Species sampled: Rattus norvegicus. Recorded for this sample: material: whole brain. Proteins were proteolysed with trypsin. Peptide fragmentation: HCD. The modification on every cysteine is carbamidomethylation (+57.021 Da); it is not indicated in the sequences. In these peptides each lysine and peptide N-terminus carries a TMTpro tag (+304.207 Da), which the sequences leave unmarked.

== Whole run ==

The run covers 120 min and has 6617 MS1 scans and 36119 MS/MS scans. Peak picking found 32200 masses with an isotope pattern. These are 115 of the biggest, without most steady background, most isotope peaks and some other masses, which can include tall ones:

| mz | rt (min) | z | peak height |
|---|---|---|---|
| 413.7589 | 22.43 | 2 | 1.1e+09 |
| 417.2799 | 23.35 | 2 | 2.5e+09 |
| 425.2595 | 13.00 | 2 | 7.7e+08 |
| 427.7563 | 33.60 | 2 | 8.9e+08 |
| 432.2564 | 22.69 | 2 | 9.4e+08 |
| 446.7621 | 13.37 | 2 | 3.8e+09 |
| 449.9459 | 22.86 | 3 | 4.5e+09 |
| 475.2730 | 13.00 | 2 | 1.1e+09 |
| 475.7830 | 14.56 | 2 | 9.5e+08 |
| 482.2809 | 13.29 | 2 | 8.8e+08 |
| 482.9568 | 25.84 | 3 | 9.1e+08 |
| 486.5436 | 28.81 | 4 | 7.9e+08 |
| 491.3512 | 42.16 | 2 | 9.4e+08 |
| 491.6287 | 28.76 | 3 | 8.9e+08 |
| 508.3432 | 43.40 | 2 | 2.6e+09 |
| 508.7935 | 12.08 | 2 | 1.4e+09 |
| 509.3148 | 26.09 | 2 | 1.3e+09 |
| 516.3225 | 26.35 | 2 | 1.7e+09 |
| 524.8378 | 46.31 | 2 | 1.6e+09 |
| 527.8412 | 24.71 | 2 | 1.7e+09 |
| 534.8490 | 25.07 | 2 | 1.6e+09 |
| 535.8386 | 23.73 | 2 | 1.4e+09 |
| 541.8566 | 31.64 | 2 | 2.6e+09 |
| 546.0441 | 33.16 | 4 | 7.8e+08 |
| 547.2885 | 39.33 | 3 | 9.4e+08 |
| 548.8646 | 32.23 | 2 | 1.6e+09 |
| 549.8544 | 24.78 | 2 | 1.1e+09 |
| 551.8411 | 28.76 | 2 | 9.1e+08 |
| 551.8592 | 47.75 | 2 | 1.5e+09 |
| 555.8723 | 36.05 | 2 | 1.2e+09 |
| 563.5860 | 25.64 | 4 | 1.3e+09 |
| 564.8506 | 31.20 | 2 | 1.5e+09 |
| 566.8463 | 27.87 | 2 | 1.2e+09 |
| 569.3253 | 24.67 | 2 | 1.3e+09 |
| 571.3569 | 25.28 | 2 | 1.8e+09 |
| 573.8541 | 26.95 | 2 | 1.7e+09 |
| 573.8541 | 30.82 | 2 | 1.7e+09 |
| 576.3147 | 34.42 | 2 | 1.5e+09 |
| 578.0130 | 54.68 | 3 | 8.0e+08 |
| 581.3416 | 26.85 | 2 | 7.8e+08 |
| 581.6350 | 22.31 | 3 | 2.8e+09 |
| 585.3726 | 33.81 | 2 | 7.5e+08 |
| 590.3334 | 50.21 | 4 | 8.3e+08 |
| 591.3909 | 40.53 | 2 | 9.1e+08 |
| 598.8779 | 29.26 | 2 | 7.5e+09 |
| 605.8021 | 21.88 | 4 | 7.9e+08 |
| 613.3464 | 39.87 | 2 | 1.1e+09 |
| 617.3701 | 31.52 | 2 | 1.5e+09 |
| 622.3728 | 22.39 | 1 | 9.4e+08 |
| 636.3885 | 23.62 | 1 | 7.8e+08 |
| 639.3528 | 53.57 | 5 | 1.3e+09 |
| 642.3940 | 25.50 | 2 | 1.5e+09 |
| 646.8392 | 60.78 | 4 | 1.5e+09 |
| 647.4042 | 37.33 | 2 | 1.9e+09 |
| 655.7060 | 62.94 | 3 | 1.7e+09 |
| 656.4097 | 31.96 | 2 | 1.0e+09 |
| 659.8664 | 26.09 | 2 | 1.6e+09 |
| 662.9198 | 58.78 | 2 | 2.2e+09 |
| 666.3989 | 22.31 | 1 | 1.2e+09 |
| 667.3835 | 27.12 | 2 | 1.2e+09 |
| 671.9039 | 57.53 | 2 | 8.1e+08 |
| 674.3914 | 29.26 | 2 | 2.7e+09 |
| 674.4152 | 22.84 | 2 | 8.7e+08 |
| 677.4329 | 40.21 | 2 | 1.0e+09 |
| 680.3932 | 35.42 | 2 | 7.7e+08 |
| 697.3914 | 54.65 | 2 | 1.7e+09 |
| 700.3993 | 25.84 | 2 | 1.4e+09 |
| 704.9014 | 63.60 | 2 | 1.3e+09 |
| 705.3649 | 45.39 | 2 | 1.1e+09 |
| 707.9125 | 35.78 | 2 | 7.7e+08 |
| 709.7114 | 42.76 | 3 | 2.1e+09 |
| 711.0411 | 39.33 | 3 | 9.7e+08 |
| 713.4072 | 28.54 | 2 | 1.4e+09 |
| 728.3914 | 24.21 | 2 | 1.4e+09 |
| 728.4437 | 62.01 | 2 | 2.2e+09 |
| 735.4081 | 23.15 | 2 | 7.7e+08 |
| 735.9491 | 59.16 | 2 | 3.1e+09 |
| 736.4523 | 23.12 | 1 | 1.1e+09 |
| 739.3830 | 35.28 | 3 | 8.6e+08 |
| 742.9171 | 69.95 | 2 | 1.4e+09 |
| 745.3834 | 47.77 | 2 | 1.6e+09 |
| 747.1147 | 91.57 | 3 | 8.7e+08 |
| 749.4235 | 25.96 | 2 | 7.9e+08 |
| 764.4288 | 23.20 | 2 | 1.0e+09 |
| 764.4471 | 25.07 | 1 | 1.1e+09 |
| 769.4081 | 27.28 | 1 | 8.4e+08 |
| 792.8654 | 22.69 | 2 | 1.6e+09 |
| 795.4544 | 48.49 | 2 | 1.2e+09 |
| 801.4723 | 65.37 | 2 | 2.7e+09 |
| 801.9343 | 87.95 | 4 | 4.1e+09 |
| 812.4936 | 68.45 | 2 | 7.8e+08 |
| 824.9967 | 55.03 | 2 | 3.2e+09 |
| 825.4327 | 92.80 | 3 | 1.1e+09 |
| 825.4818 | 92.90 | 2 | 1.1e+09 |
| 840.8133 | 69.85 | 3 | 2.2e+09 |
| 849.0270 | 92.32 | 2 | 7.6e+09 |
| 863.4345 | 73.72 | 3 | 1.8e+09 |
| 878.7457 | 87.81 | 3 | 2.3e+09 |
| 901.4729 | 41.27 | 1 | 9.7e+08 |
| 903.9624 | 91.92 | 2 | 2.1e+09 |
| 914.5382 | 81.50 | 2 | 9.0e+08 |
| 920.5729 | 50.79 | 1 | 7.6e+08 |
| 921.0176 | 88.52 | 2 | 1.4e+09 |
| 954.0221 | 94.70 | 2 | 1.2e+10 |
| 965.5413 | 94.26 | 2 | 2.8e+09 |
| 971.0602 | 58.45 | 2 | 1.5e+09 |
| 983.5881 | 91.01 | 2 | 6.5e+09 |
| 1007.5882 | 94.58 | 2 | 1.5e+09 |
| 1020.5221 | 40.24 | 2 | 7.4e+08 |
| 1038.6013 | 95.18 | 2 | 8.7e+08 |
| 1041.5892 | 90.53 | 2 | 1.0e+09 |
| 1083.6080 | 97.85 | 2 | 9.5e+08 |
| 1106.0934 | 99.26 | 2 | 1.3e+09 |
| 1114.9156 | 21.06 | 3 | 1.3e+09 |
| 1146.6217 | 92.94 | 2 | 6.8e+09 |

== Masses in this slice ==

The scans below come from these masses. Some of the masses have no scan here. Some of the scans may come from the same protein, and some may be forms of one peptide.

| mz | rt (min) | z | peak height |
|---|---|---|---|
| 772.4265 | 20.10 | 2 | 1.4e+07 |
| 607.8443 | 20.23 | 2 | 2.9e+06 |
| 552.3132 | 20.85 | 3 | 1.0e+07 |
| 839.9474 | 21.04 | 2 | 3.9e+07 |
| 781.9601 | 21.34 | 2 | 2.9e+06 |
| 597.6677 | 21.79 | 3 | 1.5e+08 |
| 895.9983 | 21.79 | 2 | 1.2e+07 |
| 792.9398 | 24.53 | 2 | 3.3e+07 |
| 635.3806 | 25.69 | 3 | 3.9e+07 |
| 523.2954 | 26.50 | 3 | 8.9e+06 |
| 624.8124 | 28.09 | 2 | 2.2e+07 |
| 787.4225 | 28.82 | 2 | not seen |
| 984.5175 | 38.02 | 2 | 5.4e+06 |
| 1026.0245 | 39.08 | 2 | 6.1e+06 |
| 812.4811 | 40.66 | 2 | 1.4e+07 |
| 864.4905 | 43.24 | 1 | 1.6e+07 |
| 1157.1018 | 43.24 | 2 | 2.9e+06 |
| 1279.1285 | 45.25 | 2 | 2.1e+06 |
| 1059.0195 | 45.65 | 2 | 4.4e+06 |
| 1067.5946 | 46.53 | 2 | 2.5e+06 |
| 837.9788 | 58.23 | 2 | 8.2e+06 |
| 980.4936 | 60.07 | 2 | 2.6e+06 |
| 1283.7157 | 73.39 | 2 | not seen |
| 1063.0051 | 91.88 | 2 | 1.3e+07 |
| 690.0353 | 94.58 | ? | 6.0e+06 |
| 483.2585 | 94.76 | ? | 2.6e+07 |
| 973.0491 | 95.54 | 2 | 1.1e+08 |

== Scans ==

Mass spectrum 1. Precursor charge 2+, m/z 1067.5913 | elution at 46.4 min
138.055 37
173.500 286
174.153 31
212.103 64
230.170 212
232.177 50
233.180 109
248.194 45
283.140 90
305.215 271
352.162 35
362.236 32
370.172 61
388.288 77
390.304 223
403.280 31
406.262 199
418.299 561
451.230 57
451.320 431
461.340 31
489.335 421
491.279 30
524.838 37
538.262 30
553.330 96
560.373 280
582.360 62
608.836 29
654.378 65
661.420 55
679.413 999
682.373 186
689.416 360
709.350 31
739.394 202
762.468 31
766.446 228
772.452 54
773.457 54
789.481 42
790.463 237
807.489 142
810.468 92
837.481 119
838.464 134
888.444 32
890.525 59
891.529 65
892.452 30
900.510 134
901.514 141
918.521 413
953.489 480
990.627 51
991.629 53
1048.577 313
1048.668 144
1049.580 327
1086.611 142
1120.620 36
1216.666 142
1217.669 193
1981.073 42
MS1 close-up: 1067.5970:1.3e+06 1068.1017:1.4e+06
Peptide: LAAETQPAPNASPMK (prob. 99%)
Protein: Voltage-dependent N-type calcium channel subunit alpha-1B (Cacna1b, Q02294)
Annotated peaks: y3 at 679.413, b1 at 418.299, y1 at 451.320, b2 at 489.335, b6 at 918.521, b4 at 689.416, y7 isotope at 1049.580, y7 at 1048.577, b3 at 560.373, tag ion at 305.215, b5 at 790.463, y4 at 766.446, a1 at 390.304, y9 isotope at 1217.669, y9 at 1216.666, b8 at 1086.611, b6-H2O isotope at 901.514, b6-H2O at 900.510, y5 at 837.481, APN internal at 283.140, a6 isotope at 891.529, PN internal at 212.103, y2 at 582.360, PNAS internal at 370.172, a6 at 890.525, PAPNA internal at 451.230, a4 at 661.420, b5-H2O at 772.452, a5 at 762.468, a2 at 461.340, PAPNAS internal at 538.262, y9++ at 608.836

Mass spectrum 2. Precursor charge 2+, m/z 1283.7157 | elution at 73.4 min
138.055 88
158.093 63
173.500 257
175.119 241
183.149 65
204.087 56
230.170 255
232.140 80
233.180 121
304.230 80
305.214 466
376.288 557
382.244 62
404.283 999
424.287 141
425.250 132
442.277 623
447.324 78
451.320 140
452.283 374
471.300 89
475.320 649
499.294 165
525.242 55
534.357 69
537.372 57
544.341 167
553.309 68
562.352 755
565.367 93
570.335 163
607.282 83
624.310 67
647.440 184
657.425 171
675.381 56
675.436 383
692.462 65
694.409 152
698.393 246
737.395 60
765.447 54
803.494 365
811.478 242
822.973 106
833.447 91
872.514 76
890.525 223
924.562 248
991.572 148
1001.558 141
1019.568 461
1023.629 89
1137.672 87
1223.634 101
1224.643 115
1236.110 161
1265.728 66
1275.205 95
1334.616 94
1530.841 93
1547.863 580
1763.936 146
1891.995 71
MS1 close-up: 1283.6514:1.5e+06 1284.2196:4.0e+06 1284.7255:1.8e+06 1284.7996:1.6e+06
Peptide: VASIQSEPGQQNVLLQQPLGR (prob. 99%)
Protein: Unc-80 homolog, NALCN channel complex subunit (Unc80, D3ZXX3)
Annotated peaks: b1 at 404.283, b3 at 562.352, b2 at 475.320, y4 at 442.277, y14 at 1547.863, a1 at 376.288, tag ion at 305.214, b7 at 1019.568, b4 at 675.436, b5 at 803.494, y8 at 924.562, y6 at 698.393, y7 at 811.478, y1 at 175.119, b6 at 890.525, a4 at 647.440, b4-H2O at 657.425, b3-H2O at 544.341, y5 at 570.335, a7 at 991.572, y16 at 1763.936, b7-H2O at 1001.558, y4-NH3 at 425.250, prec-NH3++ at 1275.205, y14-NH3 at 1530.841, y9 at 1023.629, y10 at 1137.672, y2 at 232.140, a2 at 447.324, b6-H2O at 872.514, y17 at 1891.995, a3 at 534.357, y5-NH3 at 553.309, PGQQNV internal at 624.310, y11 at 1265.728, y1-NH3 at 158.093, PGQQN internal at 525.242

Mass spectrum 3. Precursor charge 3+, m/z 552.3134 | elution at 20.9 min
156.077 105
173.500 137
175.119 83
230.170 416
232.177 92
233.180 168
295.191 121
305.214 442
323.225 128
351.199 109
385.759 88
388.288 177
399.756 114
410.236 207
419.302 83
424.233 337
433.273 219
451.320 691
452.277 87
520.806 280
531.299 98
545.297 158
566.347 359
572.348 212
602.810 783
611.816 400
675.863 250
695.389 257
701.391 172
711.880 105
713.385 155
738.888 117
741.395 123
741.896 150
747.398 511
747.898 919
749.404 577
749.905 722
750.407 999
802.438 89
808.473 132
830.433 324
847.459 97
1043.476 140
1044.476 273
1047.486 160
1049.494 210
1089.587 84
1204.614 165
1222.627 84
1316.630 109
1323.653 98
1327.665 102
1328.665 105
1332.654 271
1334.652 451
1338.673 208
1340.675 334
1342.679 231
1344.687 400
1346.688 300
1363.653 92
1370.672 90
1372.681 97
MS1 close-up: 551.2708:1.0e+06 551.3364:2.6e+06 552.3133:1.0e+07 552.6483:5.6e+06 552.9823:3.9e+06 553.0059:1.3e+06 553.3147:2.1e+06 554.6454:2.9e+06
Peptide: QREELEDK (prob. 99%)
Protein: Leucine zipper putative tumor suppressor 3 (Lzts3, Q8K1Q4)
Annotated peaks: b7++ at 602.810, y1 at 451.320, tag ion at 305.214, y2 at 566.347, b4++ at 424.233, b4-NH3 at 830.433, y3 at 695.389, b1 at 433.273, b2-NH3 at 572.348, b3-NH3 at 701.391, b7 at 1204.614, b6++ at 545.297, y4 at 808.473, b2++ at 295.191, b3-NH3++ at 351.199, b4 at 847.459, b6 at 1089.587

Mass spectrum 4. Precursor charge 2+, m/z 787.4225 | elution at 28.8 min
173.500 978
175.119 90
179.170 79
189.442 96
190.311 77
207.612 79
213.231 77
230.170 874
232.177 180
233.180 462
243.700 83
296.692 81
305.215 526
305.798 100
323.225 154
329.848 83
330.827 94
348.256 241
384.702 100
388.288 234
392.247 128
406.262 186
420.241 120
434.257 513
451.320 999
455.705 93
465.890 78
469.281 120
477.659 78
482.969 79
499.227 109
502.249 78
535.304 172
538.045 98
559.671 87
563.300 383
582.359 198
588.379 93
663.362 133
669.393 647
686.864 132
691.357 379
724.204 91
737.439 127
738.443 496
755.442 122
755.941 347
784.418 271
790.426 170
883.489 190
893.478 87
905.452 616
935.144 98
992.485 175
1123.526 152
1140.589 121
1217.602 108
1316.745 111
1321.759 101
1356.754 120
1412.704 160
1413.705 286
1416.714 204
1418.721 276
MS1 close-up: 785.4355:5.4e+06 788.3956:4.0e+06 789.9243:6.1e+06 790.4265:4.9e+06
Peptide: EEQVDSMK (prob. 99%)
Protein: Kinectin 1 (Ktn1, A0A8I6A4W2)
Annotated peaks: y1 at 451.320, y3 at 669.393, b5 at 905.452, tag ion at 305.215, b1 at 434.257, b2 at 563.300, b3 at 691.357, y4 at 784.418, y2 at 582.359, y5 at 883.489, a1 at 406.262, b6 at 992.485, a2 at 535.304, b4 at 790.426, b7 at 1123.526, a3 at 663.362, y7 at 1140.589

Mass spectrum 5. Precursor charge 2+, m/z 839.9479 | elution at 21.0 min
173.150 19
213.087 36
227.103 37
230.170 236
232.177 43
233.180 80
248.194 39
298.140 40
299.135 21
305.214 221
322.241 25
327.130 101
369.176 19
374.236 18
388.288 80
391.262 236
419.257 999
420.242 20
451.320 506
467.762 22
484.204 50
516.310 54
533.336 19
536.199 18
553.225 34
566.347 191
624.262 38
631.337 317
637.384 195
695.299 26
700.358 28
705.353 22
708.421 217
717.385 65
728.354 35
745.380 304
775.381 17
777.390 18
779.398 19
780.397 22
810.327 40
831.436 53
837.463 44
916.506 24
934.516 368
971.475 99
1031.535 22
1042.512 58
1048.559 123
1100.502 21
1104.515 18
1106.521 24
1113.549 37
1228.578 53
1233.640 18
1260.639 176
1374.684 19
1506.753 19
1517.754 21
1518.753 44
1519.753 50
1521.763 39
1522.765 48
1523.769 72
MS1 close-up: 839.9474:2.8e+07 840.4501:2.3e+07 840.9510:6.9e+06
Peptide: NPDNPEAADK (prob. 99%)
Protein: DnaJ homolog subfamily C member 5 (Dnajc5, P60905)
Annotated peaks: b1 at 419.257, y1 at 451.320, y6 at 934.516, b3 at 631.337, b4 at 745.380, a1 at 391.262, tag ion at 305.214, y4 at 708.421, y3 at 637.384, y2 at 566.347, y9 at 1260.639, y7 at 1048.559, PDN internal at 327.130, b6 at 971.475, a4 at 717.385, b7 at 1042.512, b2 at 516.310, prec-NH3++ at 831.436, b9 at 1228.578, PEAAD internal at 484.204, y5 at 837.463, PEA internal at 298.140, PDNPEA internal at 624.262, b8 at 1113.549, PE internal at 227.103, PD internal at 213.087, b4-NH3 at 728.354, PDNPE internal at 553.225, y6-H2O at 916.506, y7-NH3 at 1031.535, y6++ at 467.762, PEAA internal at 369.176

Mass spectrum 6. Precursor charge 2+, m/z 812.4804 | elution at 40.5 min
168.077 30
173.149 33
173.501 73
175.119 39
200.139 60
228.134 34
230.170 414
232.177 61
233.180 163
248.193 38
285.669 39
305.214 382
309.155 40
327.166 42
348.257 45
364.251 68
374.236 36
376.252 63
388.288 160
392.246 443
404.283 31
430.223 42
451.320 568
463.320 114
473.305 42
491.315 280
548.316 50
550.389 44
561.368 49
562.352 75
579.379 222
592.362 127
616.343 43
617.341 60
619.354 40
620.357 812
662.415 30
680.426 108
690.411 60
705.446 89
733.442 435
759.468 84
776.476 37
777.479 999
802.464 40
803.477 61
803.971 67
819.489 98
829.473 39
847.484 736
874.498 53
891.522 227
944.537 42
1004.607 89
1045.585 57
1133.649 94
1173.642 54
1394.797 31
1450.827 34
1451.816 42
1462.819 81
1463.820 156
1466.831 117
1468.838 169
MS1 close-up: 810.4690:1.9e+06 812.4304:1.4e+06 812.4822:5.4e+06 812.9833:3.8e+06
Peptide: SVELNPTQK (prob. 99%)
Protein: E3 SUMO-protein ligase RanBP2 (Ranbp2, A0A8I5YC36)
Annotated peaks: y4 at 777.479, b3 at 620.357, b5 at 847.484, y1 at 451.320, b1 at 392.246, b4 at 733.442, tag ion at 305.214, b2 at 491.315, y5 at 891.522, y2 at 579.379, a3 at 592.362, a2 at 463.320, y3 at 680.426, a5 at 819.489, y7 at 1133.649, y6 at 1004.607, a4 at 705.446, y4-H2O at 759.468, y2-NH3 at 562.352, a1 at 364.251, prec-NH3++ at 803.971, prec-H2O++ at 803.477, LN-CO internal at 200.139, b7 at 1045.585, b8 at 1173.642, y5-NH3 at 874.498, y2-H2O at 561.368, b6 at 944.537, b2-H2O at 473.305, PTQ internal at 327.166, PTQ-H2O internal at 309.155, b5-H2O at 829.473, LN internal at 228.134, y3-H2O at 662.415

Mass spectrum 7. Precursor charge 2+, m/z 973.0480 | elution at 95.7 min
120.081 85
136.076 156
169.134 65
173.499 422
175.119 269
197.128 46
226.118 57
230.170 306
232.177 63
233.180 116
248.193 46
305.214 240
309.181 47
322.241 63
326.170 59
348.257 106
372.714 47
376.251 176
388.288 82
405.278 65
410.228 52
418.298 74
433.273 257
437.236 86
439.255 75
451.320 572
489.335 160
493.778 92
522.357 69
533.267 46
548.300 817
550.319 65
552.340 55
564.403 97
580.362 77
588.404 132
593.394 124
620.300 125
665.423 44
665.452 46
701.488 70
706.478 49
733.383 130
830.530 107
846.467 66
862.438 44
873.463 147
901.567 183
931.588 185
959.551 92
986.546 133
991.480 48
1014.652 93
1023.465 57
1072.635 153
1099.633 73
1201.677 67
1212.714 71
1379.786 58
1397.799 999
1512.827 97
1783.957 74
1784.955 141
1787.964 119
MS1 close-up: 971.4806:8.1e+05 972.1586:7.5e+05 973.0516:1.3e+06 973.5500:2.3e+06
Peptide: QDPVELLLLSTQER (prob. 99%)
Protein: Diacylglycerol lipase-alpha (Dagla, Q5YLM1)
Annotated peaks: y12 at 1397.799, b2 at 548.300, y1 at 175.119, b1 at 433.273, tag ion at 305.214, y9 at 1072.635, b5 at 873.463, b6 at 986.546, y6 at 733.383, y5 at 620.300, y13 at 1512.827, y8 at 959.551, PVEL internal at 439.255, b7 at 1099.633, b8 at 1212.714, y10 at 1201.677, y7 at 846.467, PV-CO internal at 169.134, a1 at 405.278, PVE internal at 326.170, y12-H2O at 1379.786, PVELL internal at 552.340, PV internal at 197.128, y4 at 533.267, PVELLL internal at 665.423

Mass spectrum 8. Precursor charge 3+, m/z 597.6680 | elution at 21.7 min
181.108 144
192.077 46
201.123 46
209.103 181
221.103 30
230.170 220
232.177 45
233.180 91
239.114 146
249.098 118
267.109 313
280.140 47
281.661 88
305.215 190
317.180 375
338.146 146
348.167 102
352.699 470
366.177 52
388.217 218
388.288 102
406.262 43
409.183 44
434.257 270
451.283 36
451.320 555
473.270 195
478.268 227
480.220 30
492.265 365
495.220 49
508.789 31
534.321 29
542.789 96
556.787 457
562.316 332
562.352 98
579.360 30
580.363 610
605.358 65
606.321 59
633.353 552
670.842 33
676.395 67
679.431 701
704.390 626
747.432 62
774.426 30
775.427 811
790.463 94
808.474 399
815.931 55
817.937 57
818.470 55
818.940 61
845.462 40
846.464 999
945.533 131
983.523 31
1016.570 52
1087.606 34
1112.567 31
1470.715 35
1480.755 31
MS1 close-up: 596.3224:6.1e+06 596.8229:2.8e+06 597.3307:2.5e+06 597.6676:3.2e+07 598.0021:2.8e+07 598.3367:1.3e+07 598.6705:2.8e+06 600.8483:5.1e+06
Peptide: EQAAAAHEVEK (prob. 99%)
Protein: Kinectin 1 (Ktn1, A0A8I6A4W2)
Annotated peaks: b6 at 846.464, b5 at 775.427, y3 at 679.431, b4 at 704.390, y2 at 580.363, y1 at 451.320, b3 at 633.353, b8++ at 556.787, y4 at 808.474, b7++ at 492.265, b2 at 562.316, HE internal at 267.109, b1 at 434.257, y5++ at 473.270, tag ion at 305.215, AH internal at 209.103, HE-CO internal at 239.114, AHE internal at 338.146, AH-CO internal at 181.108, y5 at 945.533, HE-H2O internal at 249.098, HEV-H2O internal at 348.167, y2-H2O at 562.352, y4-H2O at 790.463, a4 at 676.395, a3 at 605.358, a5 at 747.432, b9++ at 606.321, a6 at 818.470, HEV internal at 366.177, y6 at 1016.570, HEVE internal at 495.220, AAH internal at 280.140, AAHE internal at 409.183, a1 at 406.262, y7 at 1087.606, b10++ at 670.842, b8 at 1112.567, b7 at 983.523, y6++ at 508.789, a2 at 534.321

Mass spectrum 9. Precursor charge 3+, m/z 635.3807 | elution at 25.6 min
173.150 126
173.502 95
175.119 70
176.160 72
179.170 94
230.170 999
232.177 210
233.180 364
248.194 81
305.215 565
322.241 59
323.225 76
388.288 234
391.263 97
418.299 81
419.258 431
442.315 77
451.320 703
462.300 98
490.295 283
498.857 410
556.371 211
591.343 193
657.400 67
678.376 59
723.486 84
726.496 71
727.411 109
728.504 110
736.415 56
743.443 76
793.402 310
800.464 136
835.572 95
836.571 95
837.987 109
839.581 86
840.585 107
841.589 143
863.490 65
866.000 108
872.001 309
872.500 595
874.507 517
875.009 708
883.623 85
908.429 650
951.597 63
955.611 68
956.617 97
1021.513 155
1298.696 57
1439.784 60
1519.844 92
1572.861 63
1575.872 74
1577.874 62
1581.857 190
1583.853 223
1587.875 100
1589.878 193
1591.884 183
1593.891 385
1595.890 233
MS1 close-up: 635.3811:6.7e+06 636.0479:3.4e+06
Peptide: NATSDDIKK (prob. 99%)
Protein: DnaJ homolog subfamily C member 5 (Dnajc5, P60905)
Annotated peaks: y1 at 451.320, b6 at 908.429, tag ion at 305.215, b1 at 419.258, y3++ at 498.857, b5 at 793.402, b2 at 490.295, y4++ at 556.371, b3 at 591.343, b7 at 1021.513, b8++ at 727.411, a2 at 462.300, a1 at 391.263, y2 at 883.623, y2++ at 442.315, y8++ at 743.443, y6++ at 657.400, b4 at 678.376

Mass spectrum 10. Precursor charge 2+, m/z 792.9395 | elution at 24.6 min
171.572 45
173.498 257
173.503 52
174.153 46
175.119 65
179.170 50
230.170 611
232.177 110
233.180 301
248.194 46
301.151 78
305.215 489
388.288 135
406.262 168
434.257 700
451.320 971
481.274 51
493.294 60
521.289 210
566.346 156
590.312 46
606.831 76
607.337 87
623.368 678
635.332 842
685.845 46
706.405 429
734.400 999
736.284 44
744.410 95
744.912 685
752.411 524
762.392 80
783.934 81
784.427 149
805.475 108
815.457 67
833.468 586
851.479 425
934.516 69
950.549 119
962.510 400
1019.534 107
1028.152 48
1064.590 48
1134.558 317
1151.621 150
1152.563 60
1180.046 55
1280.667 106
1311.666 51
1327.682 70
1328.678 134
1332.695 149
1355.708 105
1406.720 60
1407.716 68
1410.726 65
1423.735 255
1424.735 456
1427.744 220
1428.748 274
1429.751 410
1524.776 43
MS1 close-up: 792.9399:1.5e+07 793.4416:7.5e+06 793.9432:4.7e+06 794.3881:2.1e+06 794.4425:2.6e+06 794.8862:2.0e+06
Peptide: ESNVVEGDK (prob. 99%)
Protein: Voltage-dependent N-type calcium channel subunit alpha-1B (Cacna1b, Q02294)
Annotated peaks: b4 at 734.400, y1 at 451.320, b3 at 635.332, b1 at 434.257, y3 at 623.368, b5 at 833.468, y4 at 752.411, tag ion at 305.215, a4 at 706.405, y5 at 851.479, b6 at 962.510, b8 at 1134.558, b2 at 521.289, a1 at 406.262, y2 at 566.346, y8 at 1151.621, prec-NH3++ at 784.427, y6 at 950.549, a5 at 805.475, b7 at 1019.534, a3 at 607.337, prec-H2O++ at 783.934, SNV internal at 301.151, a6 at 934.516, b5-H2O at 815.457, a2 at 493.294, y7 at 1064.590

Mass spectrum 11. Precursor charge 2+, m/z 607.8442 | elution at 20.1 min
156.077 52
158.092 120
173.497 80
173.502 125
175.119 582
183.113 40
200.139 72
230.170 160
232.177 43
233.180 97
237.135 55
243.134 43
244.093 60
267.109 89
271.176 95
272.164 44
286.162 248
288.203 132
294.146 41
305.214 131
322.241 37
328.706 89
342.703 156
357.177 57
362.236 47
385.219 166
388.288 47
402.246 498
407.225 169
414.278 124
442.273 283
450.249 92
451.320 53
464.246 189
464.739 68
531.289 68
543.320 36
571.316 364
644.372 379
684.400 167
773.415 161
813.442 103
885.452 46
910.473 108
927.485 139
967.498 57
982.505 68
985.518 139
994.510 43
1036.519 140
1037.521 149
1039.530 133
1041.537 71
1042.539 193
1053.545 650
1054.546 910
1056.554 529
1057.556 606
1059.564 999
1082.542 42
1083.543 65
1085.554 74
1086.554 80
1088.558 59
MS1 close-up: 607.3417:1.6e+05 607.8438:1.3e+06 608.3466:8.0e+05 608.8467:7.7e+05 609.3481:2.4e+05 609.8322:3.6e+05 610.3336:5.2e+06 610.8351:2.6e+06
Peptide: HEIENLR (prob. 55%); or HELENLR (prob. 40%)
Protein: Inverted formin 2 (Inf2, A0ABK0LVR6)
Annotated peaks, taking the likeliest candidate: y1 at 175.119, y3 at 402.246, y5 at 644.372, b2 at 571.316, b1 at 442.273, b5++ at 464.246, b4++ at 407.225, b3 at 684.400, y3-NH3 at 385.219, y6 at 773.415, b5 at 927.485, y2 at 288.203, tag ion at 305.214, a1 at 414.278, y1-NH3 at 158.092, b4 at 813.442, y2-NH3 at 271.176, y4 at 531.289, IEN internal at 357.177, a2 at 543.320

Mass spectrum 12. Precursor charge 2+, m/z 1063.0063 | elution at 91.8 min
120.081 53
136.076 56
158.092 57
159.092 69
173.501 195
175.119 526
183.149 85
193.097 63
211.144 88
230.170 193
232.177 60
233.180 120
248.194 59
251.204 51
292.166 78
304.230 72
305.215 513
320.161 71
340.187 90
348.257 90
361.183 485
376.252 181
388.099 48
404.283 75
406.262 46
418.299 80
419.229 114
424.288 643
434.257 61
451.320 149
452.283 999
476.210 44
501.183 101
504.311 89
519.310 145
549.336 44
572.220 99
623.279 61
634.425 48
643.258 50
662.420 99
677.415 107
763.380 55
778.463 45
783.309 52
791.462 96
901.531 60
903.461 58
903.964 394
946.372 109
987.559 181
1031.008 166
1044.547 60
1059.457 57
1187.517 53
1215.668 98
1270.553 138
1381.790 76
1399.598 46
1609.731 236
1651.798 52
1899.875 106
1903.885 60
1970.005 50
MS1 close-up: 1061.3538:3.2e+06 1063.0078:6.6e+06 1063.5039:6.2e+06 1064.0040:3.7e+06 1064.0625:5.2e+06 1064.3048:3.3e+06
Peptide: FPLEM(ox)QIYCFDADR (prob. 99%)
Protein: Receptor-type tyrosine-protein phosphatase zeta (Ptprz1, Q62656)
Annotated peaks: b1 at 452.283, a1 at 424.288, y1 at 175.119, tag ion at 305.215, y3 at 361.183, y13-CH4SO at 1609.731, prec-CH4SO++ at 1031.008, y10-CH4SO at 1270.553, y7 at 946.372, b3 at 662.420, b4 at 791.462, PLE internal at 340.187, PL internal at 211.144, PL-CO internal at 183.149, y5 at 623.279, y8 at 1059.457, y1-NH3 at 158.092, Imm-Y at 136.076, y9 at 1187.517, Imm-F at 120.081, y6 at 783.309, a3 at 634.425, y11-CH4SO at 1399.598, y4 at 476.210, b2 at 549.336

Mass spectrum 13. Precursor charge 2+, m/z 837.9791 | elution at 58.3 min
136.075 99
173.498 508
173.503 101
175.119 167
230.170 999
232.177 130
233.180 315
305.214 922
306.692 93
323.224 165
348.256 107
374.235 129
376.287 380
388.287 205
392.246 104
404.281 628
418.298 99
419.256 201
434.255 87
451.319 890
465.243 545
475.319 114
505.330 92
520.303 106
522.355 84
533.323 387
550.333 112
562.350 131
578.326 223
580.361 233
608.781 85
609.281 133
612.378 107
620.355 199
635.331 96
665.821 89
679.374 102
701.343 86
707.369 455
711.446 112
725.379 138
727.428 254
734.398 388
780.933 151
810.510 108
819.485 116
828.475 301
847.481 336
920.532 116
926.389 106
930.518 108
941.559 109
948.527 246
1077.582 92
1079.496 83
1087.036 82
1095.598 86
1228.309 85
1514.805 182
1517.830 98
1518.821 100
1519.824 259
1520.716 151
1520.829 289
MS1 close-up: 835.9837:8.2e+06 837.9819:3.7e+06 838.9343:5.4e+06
Peptide: VESNLTFEK (prob. 99%)
Protein: Serpin family B member 9 (Serpinb9, A0A8I6A0T8)
Annotated peaks: tag ion at 305.214, y1 at 451.319, b1 at 404.281, b4 at 734.398, b2 at 533.323, a1 at 376.287, b5 at 847.481, y4 at 828.475, y3 at 727.428, b6 at 948.527, y2 at 580.361, b3 at 620.355, y2-H2O at 562.350, a6 at 920.532, a5 at 819.485, y5 at 941.559, b6-H2O at 930.518, a2 at 505.330, b7-H2O at 1077.582, b7 at 1095.598

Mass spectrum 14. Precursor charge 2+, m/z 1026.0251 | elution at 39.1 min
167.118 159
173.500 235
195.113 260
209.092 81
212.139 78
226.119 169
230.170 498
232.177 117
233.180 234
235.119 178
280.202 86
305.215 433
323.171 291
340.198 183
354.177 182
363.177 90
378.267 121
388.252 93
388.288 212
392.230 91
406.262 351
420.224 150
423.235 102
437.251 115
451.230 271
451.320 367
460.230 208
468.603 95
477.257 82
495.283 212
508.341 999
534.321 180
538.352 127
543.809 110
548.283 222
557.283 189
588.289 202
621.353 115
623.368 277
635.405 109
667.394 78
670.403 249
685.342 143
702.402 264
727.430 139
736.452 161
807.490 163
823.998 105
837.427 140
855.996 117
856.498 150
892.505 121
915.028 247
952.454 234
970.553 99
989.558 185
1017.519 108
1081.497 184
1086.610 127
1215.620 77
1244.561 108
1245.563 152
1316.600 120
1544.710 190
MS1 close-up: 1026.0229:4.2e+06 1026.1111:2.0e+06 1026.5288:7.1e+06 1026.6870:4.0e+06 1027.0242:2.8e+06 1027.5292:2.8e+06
Peptide: TQSTDDEYALDGK (prob. 99%)
Protein: Rho GTPase-activating protein 5 (Arhgap5, A6HBI5)
Annotated peaks: y2 at 508.341, tag ion at 305.215, y1 at 451.320, b1 at 406.262, y3 at 623.368, b6 at 952.454, b7 at 1081.497, b2 at 534.321, y5 at 807.490, y4 at 736.452, b8 isotope at 1245.563, b5 at 837.427, a1 at 378.267, b3 at 621.353, prec-NH3++ at 1017.519, b8 at 1244.561, y6 at 970.553

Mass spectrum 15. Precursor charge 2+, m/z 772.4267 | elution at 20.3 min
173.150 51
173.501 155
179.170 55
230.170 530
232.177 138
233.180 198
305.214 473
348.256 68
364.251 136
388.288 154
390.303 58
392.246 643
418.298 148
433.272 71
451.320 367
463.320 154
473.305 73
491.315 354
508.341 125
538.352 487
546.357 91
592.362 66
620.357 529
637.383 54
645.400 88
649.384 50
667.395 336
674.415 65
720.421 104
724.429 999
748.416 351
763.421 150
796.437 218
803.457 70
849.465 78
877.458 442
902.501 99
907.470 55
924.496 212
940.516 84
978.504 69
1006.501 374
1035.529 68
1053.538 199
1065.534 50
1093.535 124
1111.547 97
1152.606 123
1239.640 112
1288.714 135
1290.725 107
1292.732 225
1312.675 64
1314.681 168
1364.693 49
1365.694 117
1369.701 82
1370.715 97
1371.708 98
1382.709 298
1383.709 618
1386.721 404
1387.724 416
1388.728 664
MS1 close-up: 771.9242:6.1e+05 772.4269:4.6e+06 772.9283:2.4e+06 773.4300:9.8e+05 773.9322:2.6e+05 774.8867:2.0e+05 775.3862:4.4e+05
Peptide: SVEQEESK (prob. 99%)
Protein: Kinectin 1 (Ktn1, A0A8I6A4W2)
Annotated peaks: b1 at 392.246, b3 at 620.357, y2 at 538.352, tag ion at 305.214, b5 at 877.458, b6 at 1006.501, y1 at 451.320, b2 at 491.315, b4 at 748.416, y3 at 667.395, y4 at 796.437, y5 at 924.496, y6 at 1053.538, a2 at 463.320, prec-H2O++ at 763.421, a1 at 364.251, b7 at 1093.535, y7 at 1152.606, a4 at 720.421, a5 at 849.465, b2-H2O at 473.305, a6 at 978.504, y6-H2O at 1035.529, a3 at 592.362, y5-NH3 at 907.470, a7 at 1065.534, y3-H2O at 649.384

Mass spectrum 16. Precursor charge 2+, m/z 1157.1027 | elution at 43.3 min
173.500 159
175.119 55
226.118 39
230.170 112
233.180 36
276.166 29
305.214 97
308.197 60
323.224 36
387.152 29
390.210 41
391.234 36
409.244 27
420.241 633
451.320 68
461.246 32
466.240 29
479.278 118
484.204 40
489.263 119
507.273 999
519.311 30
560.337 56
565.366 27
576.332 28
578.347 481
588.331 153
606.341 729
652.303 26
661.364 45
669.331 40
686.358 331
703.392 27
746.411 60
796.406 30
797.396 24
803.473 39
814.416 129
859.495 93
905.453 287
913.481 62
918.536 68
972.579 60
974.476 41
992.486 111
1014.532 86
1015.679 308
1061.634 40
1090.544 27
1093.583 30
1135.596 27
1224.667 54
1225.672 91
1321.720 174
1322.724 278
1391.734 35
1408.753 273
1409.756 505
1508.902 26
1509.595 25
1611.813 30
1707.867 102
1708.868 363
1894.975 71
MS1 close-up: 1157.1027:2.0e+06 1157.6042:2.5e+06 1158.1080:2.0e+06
Peptide: DSVPSDSPPITVQPQANTR (prob. 99%)
Protein: AVL9 cell migration associated (Avl9, A0ABK0LC07)
Annotated peaks: b2 at 507.273, b3 at 606.341, b1 at 420.241, a3 at 578.347, y6 at 686.358, b6 at 905.453, y12 isotope at 1322.724, y13 at 1408.753, y12 at 1321.720, b3-H2O at 588.331, y7 at 814.416, b2-H2O at 489.263, a2 at 479.278, b7 at 992.486, y16 at 1707.867, tag ion at 305.214, y9 at 1014.532, y8 at 913.481, PPI internal at 308.197, y1 at 175.119, y11 at 1224.667, y12++ at 661.364, b7-H2O at 974.476, y3 at 390.210, y6-NH3 at 669.331, PSDSP internal at 484.204, QP internal at 226.118, y13-NH3 at 1391.734, y4 at 461.246, y7-H2O at 796.406, PSDS internal at 387.152, y2 at 276.166, PPIT internal at 409.244, b4 at 703.392, y7-NH3 at 797.396

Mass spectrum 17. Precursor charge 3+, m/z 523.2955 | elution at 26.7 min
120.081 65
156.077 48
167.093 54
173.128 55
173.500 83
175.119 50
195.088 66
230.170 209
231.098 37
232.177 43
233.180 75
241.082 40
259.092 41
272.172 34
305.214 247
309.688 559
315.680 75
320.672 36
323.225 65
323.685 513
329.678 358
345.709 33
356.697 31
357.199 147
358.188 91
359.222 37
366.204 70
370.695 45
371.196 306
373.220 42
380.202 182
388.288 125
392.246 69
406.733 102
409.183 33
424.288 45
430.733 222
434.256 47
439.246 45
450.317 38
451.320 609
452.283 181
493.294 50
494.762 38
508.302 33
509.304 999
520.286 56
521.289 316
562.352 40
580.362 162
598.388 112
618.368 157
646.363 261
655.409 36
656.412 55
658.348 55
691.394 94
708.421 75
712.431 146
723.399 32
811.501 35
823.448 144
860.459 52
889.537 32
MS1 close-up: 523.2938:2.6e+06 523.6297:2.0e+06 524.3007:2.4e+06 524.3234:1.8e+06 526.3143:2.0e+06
Peptide: FGHVDQEK (prob. 99%)
Protein: E3 SUMO-protein ligase RanBP2 (Ranbp2, A0A8I5YC36)
Annotated peaks: b2 at 509.304, y1 at 451.320, b3++ at 323.685, y6-H2O++ at 521.289, b3 at 646.363, tag ion at 305.214, b5++ at 430.733, b1 at 452.283, y2 at 580.362, a3 at 618.368, y4 at 823.448, y3-NH3 at 691.394, y3 at 708.421, GH internal at 195.088, Imm-F at 120.081, GH-CO internal at 167.093, b5 at 860.459, a1 at 424.288, b4++ at 373.220, y2-H2O at 562.352, b6++ at 494.762, y3-H2O++ at 345.709, GHVD internal at 409.183

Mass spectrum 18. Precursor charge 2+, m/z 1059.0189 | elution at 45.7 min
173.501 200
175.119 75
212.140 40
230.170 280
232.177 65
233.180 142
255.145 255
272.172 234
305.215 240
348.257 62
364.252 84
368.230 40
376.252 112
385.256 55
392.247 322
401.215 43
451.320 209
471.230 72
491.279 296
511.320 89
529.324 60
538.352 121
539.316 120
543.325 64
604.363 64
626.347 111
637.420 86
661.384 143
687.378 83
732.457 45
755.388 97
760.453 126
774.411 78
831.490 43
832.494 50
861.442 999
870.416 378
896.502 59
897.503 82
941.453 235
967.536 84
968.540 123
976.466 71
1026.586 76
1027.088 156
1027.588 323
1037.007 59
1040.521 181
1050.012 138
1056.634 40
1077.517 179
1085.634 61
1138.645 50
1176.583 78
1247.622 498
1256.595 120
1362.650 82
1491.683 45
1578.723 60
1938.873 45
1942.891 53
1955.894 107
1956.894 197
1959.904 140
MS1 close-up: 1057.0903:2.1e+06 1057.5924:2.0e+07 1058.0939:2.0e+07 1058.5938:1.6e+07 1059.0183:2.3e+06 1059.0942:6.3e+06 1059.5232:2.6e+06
Peptide: SFSEDAVTDSSGSGTLPR (prob. 99%)
Protein: Inverted formin 2 (Inf2, A0ABK0LVR6)
Annotated peaks: y9 at 861.442, y13 at 1247.622, b5 at 870.416, b1 at 392.247, y2-NH3 at 255.145, tag ion at 305.215, b6 at 941.453, y2 at 272.172, b7 at 1040.521, y11 at 1077.517, prec-H2O++ at 1050.012, b9 at 1256.595, b2 at 539.316, b3 at 626.347, b4 at 755.388, a2 at 511.320, a1 at 364.252, y7 at 687.378, y14 at 1362.650, y8 at 774.411, y12 at 1176.583, y1 at 175.119, y10 at 976.466, y5 at 543.325, y16 at 1578.723, y3 at 385.256, y15 at 1491.683, y3-NH3 at 368.230

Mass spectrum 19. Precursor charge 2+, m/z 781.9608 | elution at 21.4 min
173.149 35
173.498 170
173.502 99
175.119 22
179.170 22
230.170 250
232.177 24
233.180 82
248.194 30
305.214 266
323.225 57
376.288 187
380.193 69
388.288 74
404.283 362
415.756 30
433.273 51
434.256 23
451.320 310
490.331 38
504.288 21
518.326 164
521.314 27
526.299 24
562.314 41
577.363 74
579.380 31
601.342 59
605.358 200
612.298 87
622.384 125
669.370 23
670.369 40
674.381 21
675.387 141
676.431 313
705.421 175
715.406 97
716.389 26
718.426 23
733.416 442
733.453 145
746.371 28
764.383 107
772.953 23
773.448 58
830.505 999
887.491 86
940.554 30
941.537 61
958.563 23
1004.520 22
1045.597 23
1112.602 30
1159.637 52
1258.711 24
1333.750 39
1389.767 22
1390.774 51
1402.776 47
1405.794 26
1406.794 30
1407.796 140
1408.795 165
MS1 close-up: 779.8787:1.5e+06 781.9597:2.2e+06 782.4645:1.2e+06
Peptide: VNSQPGPQK (prob. 99%)
Protein: Ubiquitin associated and SH3 domain containing, B (Ubash3b, A0A8I5YC04)
Annotated peaks: y5 at 830.505, b4 at 733.416, b1 at 404.283, y3 at 676.431, y1 at 451.320, tag ion at 305.214, b3 at 605.358, a1 at 376.288, a4 at 705.421, b2 at 518.326, y4 at 733.453, b4-H2O at 715.406, b6 at 887.491, a3 at 577.363, QPGP internal at 380.193, y6-NH3 at 941.537, prec-NH3++ at 773.448, y8 at 1159.637, a2 at 490.331, y2 at 579.380, y5++ at 415.756, b8 at 1112.602, b4-NH3 at 716.389, prec-H2O++ at 772.953, y7 at 1045.597, y6 at 958.563

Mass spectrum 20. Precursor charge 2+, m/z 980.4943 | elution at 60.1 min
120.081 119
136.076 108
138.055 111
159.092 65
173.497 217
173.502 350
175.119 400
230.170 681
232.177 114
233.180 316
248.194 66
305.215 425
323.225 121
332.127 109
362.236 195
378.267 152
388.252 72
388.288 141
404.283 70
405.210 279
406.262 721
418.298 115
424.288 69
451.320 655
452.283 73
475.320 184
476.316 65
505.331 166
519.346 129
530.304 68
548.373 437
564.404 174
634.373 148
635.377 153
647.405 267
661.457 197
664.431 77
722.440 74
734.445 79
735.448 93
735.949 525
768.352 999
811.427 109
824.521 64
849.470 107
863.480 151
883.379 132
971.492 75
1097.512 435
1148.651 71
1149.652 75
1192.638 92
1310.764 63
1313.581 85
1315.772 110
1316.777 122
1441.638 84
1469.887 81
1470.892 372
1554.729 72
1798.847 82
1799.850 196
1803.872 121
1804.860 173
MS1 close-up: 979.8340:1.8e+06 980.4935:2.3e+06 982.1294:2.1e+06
Peptide: TLQTDTIDSFETER (prob. 99%)
Protein: Retinoblastoma-associated protein (Rb1, P33568)
Annotated peaks: y6 at 768.352, b1 at 406.262, y9 at 1097.512, tag ion at 305.215, y1 at 175.119, y3 at 405.210, b3 at 647.405, a1 at 378.267, b5 at 863.480, y7 at 883.379, b2 at 519.346, Imm-F at 120.081, b8 at 1192.638, y11 at 1313.581, y12 at 1441.638, prec-H2O++ at 971.492, y13 at 1554.729

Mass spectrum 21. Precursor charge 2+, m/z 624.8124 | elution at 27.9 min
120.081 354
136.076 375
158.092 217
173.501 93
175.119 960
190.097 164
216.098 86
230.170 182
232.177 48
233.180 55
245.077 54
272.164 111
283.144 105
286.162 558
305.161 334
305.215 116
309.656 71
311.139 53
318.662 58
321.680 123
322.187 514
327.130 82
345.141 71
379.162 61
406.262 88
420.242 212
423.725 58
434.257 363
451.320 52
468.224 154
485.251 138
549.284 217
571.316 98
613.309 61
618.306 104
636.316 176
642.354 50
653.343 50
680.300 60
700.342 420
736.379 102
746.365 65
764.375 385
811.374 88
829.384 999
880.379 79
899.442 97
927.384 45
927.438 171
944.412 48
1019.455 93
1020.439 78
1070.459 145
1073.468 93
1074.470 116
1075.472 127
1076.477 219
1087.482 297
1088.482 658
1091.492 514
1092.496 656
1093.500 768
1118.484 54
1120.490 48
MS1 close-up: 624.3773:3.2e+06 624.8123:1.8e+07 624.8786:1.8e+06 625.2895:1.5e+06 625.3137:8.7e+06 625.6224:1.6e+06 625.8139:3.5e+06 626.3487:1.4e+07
Peptide: DESQYFR (prob. 99%)
Protein: Phosphatidylinositol 3,4,5-trisphosphate-dependent Rac exchanger 1 protein (Prex1, A0A8I6GLR6)
Annotated peaks: y6 at 829.384, y1 at 175.119, y2 at 322.187, y5 at 700.342, b4 at 764.375, Imm-Y at 136.076, Imm-F at 120.081, y2-NH3 at 305.161, b2 at 549.284, y1-NH3 at 158.092, b1 at 420.242, b3 at 636.316, b5 at 927.438, y3-NH3 at 468.224, y3 at 485.251, tag ion at 305.215, YF-CO internal at 283.144, b3-H2O at 618.306, a4 at 736.379, a5 at 899.442, y6-H2O at 811.374, SQ internal at 216.098, ESQ-H2O internal at 327.130, ESQ internal at 345.141, b4-H2O at 746.365, SQY internal at 379.162, y4 at 613.309, YF internal at 311.139

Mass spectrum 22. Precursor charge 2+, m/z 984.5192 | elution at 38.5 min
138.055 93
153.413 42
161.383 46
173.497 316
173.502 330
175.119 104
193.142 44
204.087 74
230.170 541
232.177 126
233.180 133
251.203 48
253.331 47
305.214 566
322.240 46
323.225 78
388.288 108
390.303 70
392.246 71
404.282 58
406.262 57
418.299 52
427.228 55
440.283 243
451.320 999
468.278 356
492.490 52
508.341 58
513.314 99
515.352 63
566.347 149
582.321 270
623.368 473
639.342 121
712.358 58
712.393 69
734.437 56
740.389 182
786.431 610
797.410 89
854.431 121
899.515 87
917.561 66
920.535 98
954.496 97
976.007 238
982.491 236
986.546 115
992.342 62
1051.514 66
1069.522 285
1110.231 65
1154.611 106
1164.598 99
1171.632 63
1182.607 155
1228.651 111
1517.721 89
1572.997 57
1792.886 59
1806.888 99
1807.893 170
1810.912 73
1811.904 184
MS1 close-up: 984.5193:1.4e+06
Peptide: YNGTGGQSIYGDK (prob. 99%)
Protein: E3 SUMO-protein ligase RanBP2 (Ranbp2, A0A8I5YC36)
Annotated peaks: y1 at 451.320, y4 at 786.431, tag ion at 305.214, y3 at 623.368, b1 at 468.278, b8 at 1069.522, b2 at 582.321, a1 at 440.283, prec-NH3++ at 976.007, b7 at 982.491, b4 at 740.389, b9 at 1182.607, y2 at 566.347, b6 at 854.431, b3 at 639.342, y6 at 986.546, y9 at 1228.651, a9 at 1154.611, b9-H2O at 1164.598, a7 at 954.496, b5 at 797.410, b12 at 1517.721, y5 at 899.515, a4 at 712.393, b8-H2O at 1051.514, y8 at 1171.632

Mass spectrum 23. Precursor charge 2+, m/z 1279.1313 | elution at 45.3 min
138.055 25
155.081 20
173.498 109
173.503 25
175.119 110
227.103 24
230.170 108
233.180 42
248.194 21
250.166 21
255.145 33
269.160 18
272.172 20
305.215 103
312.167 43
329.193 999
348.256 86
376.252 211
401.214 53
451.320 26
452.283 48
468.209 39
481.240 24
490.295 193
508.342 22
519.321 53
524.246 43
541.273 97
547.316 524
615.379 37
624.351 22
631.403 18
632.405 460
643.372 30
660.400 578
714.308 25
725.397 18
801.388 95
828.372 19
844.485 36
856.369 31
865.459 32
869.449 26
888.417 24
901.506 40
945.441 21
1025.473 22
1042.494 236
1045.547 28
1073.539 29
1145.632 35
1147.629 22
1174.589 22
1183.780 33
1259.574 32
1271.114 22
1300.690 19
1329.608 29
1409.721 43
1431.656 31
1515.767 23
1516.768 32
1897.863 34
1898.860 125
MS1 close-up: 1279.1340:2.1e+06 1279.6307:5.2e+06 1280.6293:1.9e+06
Peptide: ANGLPSGPETASEPGSPYPDGPR (prob. 99%)
Protein: Pleckstrin homology domain containing A6 (Plekha6, A0A8I6AI30)
Annotated peaks: y3 at 329.193, b4 at 660.400, b3 at 547.316, a4 at 632.405, y10 at 1042.494, b1 at 376.252, b2 at 490.295, y1 at 175.119, tag ion at 305.215, y5 at 541.273, y7 at 801.388, a1 at 348.256, a3 at 519.321, y5-NH3 at 524.246, y3-NH3 at 312.167, b7 at 901.506, PSGPE internal at 468.209, b6 at 844.485, y19 at 1897.863, y2-NH3 at 255.145, b13 isotope at 1516.768, b4-NH3 at 643.372, y13 at 1329.608, y8 at 888.417, PE internal at 227.103, b13 at 1515.767, y10-NH3 at 1025.473, y9 at 945.441, y2 at 272.172, GP internal at 155.081

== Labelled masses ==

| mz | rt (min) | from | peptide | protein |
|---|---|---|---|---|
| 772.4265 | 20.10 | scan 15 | SVEQEESK | Ktn1 |
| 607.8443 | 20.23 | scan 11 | HEIENLR (I or L uncertain) | Inf2 |
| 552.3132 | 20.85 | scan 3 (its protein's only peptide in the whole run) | QREELEDK | Lzts3 (rests on one peptide) |
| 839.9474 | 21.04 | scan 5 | NPDNPEAADK | Dnajc5 |
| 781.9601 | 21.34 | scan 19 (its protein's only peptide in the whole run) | VNSQPGPQK | Ubash3b (rests on one peptide) |
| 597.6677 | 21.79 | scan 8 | EQAAAAHEVEK | Ktn1 |
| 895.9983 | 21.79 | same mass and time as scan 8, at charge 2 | EQAAAAHEVEK | Ktn1 |
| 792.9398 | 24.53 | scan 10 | ESNVVEGDK | Cacna1b |
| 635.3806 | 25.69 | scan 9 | NATSDDIKK | Dnajc5 |
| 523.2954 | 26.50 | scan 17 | FGHVDQEK | Ranbp2 |
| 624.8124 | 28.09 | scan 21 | DESQYFR | Prex1 |
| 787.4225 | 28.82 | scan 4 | EEQVDSMK | Ktn1 |
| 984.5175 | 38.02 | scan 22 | YNGTGGQSIYGDK | Ranbp2 |
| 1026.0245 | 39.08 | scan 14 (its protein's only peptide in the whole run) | TQSTDDEYALDGK | Arhgap5 (rests on one peptide) |
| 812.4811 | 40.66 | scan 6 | SVELNPTQK | Ranbp2 |
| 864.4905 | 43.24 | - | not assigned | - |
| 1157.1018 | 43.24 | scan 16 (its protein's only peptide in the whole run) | DSVPSDSPPITVQPQANTR | Avl9 (rests on one peptide) |
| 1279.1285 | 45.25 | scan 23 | ANGLPSGPETASEPGSPYPDGPR | Plekha6 |
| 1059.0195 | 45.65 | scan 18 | SFSEDAVTDSSGSGTLPR | Inf2 |
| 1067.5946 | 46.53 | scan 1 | LAAETQPAPNASPMK | Cacna1b |
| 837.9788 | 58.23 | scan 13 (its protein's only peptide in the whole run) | VESNLTFEK | Serpinb9 (rests on one peptide) |
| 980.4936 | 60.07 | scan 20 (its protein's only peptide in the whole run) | TLQTDTIDSFETER | Rb1 (rests on one peptide) |
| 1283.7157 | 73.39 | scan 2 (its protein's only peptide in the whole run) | VASIQSEPGQQNVLLQQPLGR | Unc80 (rests on one peptide) |
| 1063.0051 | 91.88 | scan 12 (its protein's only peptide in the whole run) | FPLEM(ox)QIYCFDADR | Ptprz1 (rests on one peptide) |
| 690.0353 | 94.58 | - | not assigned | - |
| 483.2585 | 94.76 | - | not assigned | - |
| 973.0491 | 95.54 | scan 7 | QDPVELLLLSTQER | Dagla |

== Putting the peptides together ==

- Scans 1 and 10: 2 peptides of Voltage-dependent N-type calcium channel subunit alpha-1B (Cacna1b, Q02294). These scans cover residues 1005-1013 and 2005-2019 of its 2336 residues.
- Scans 4, 8 and 15: 3 peptides of Kinectin 1 (Ktn1, A0A8I6A4W2). These scans cover residues 662-672, 875-882 and 1130-1137 of its 1325 residues.
- Scans 5 and 9: 2 peptides of DnaJ homolog subfamily C member 5 (Dnajc5, P60905). These scans cover residues 25-33 and 47-56 of its 198 residues.
- Scans 6, 17 and 22: 3 peptides of E3 SUMO-protein ligase RanBP2 (Ranbp2, A0A8I5YC36). These scans cover residues 86-94, 1735-1742 and 3020-3032 of its 3114 residues.
- Scans 11 and 18: 2 peptides of Inverted formin 2 (Inf2, A0ABK0LVR6). These scans cover residues 730-736 and 1229-1246 of its 1286 residues.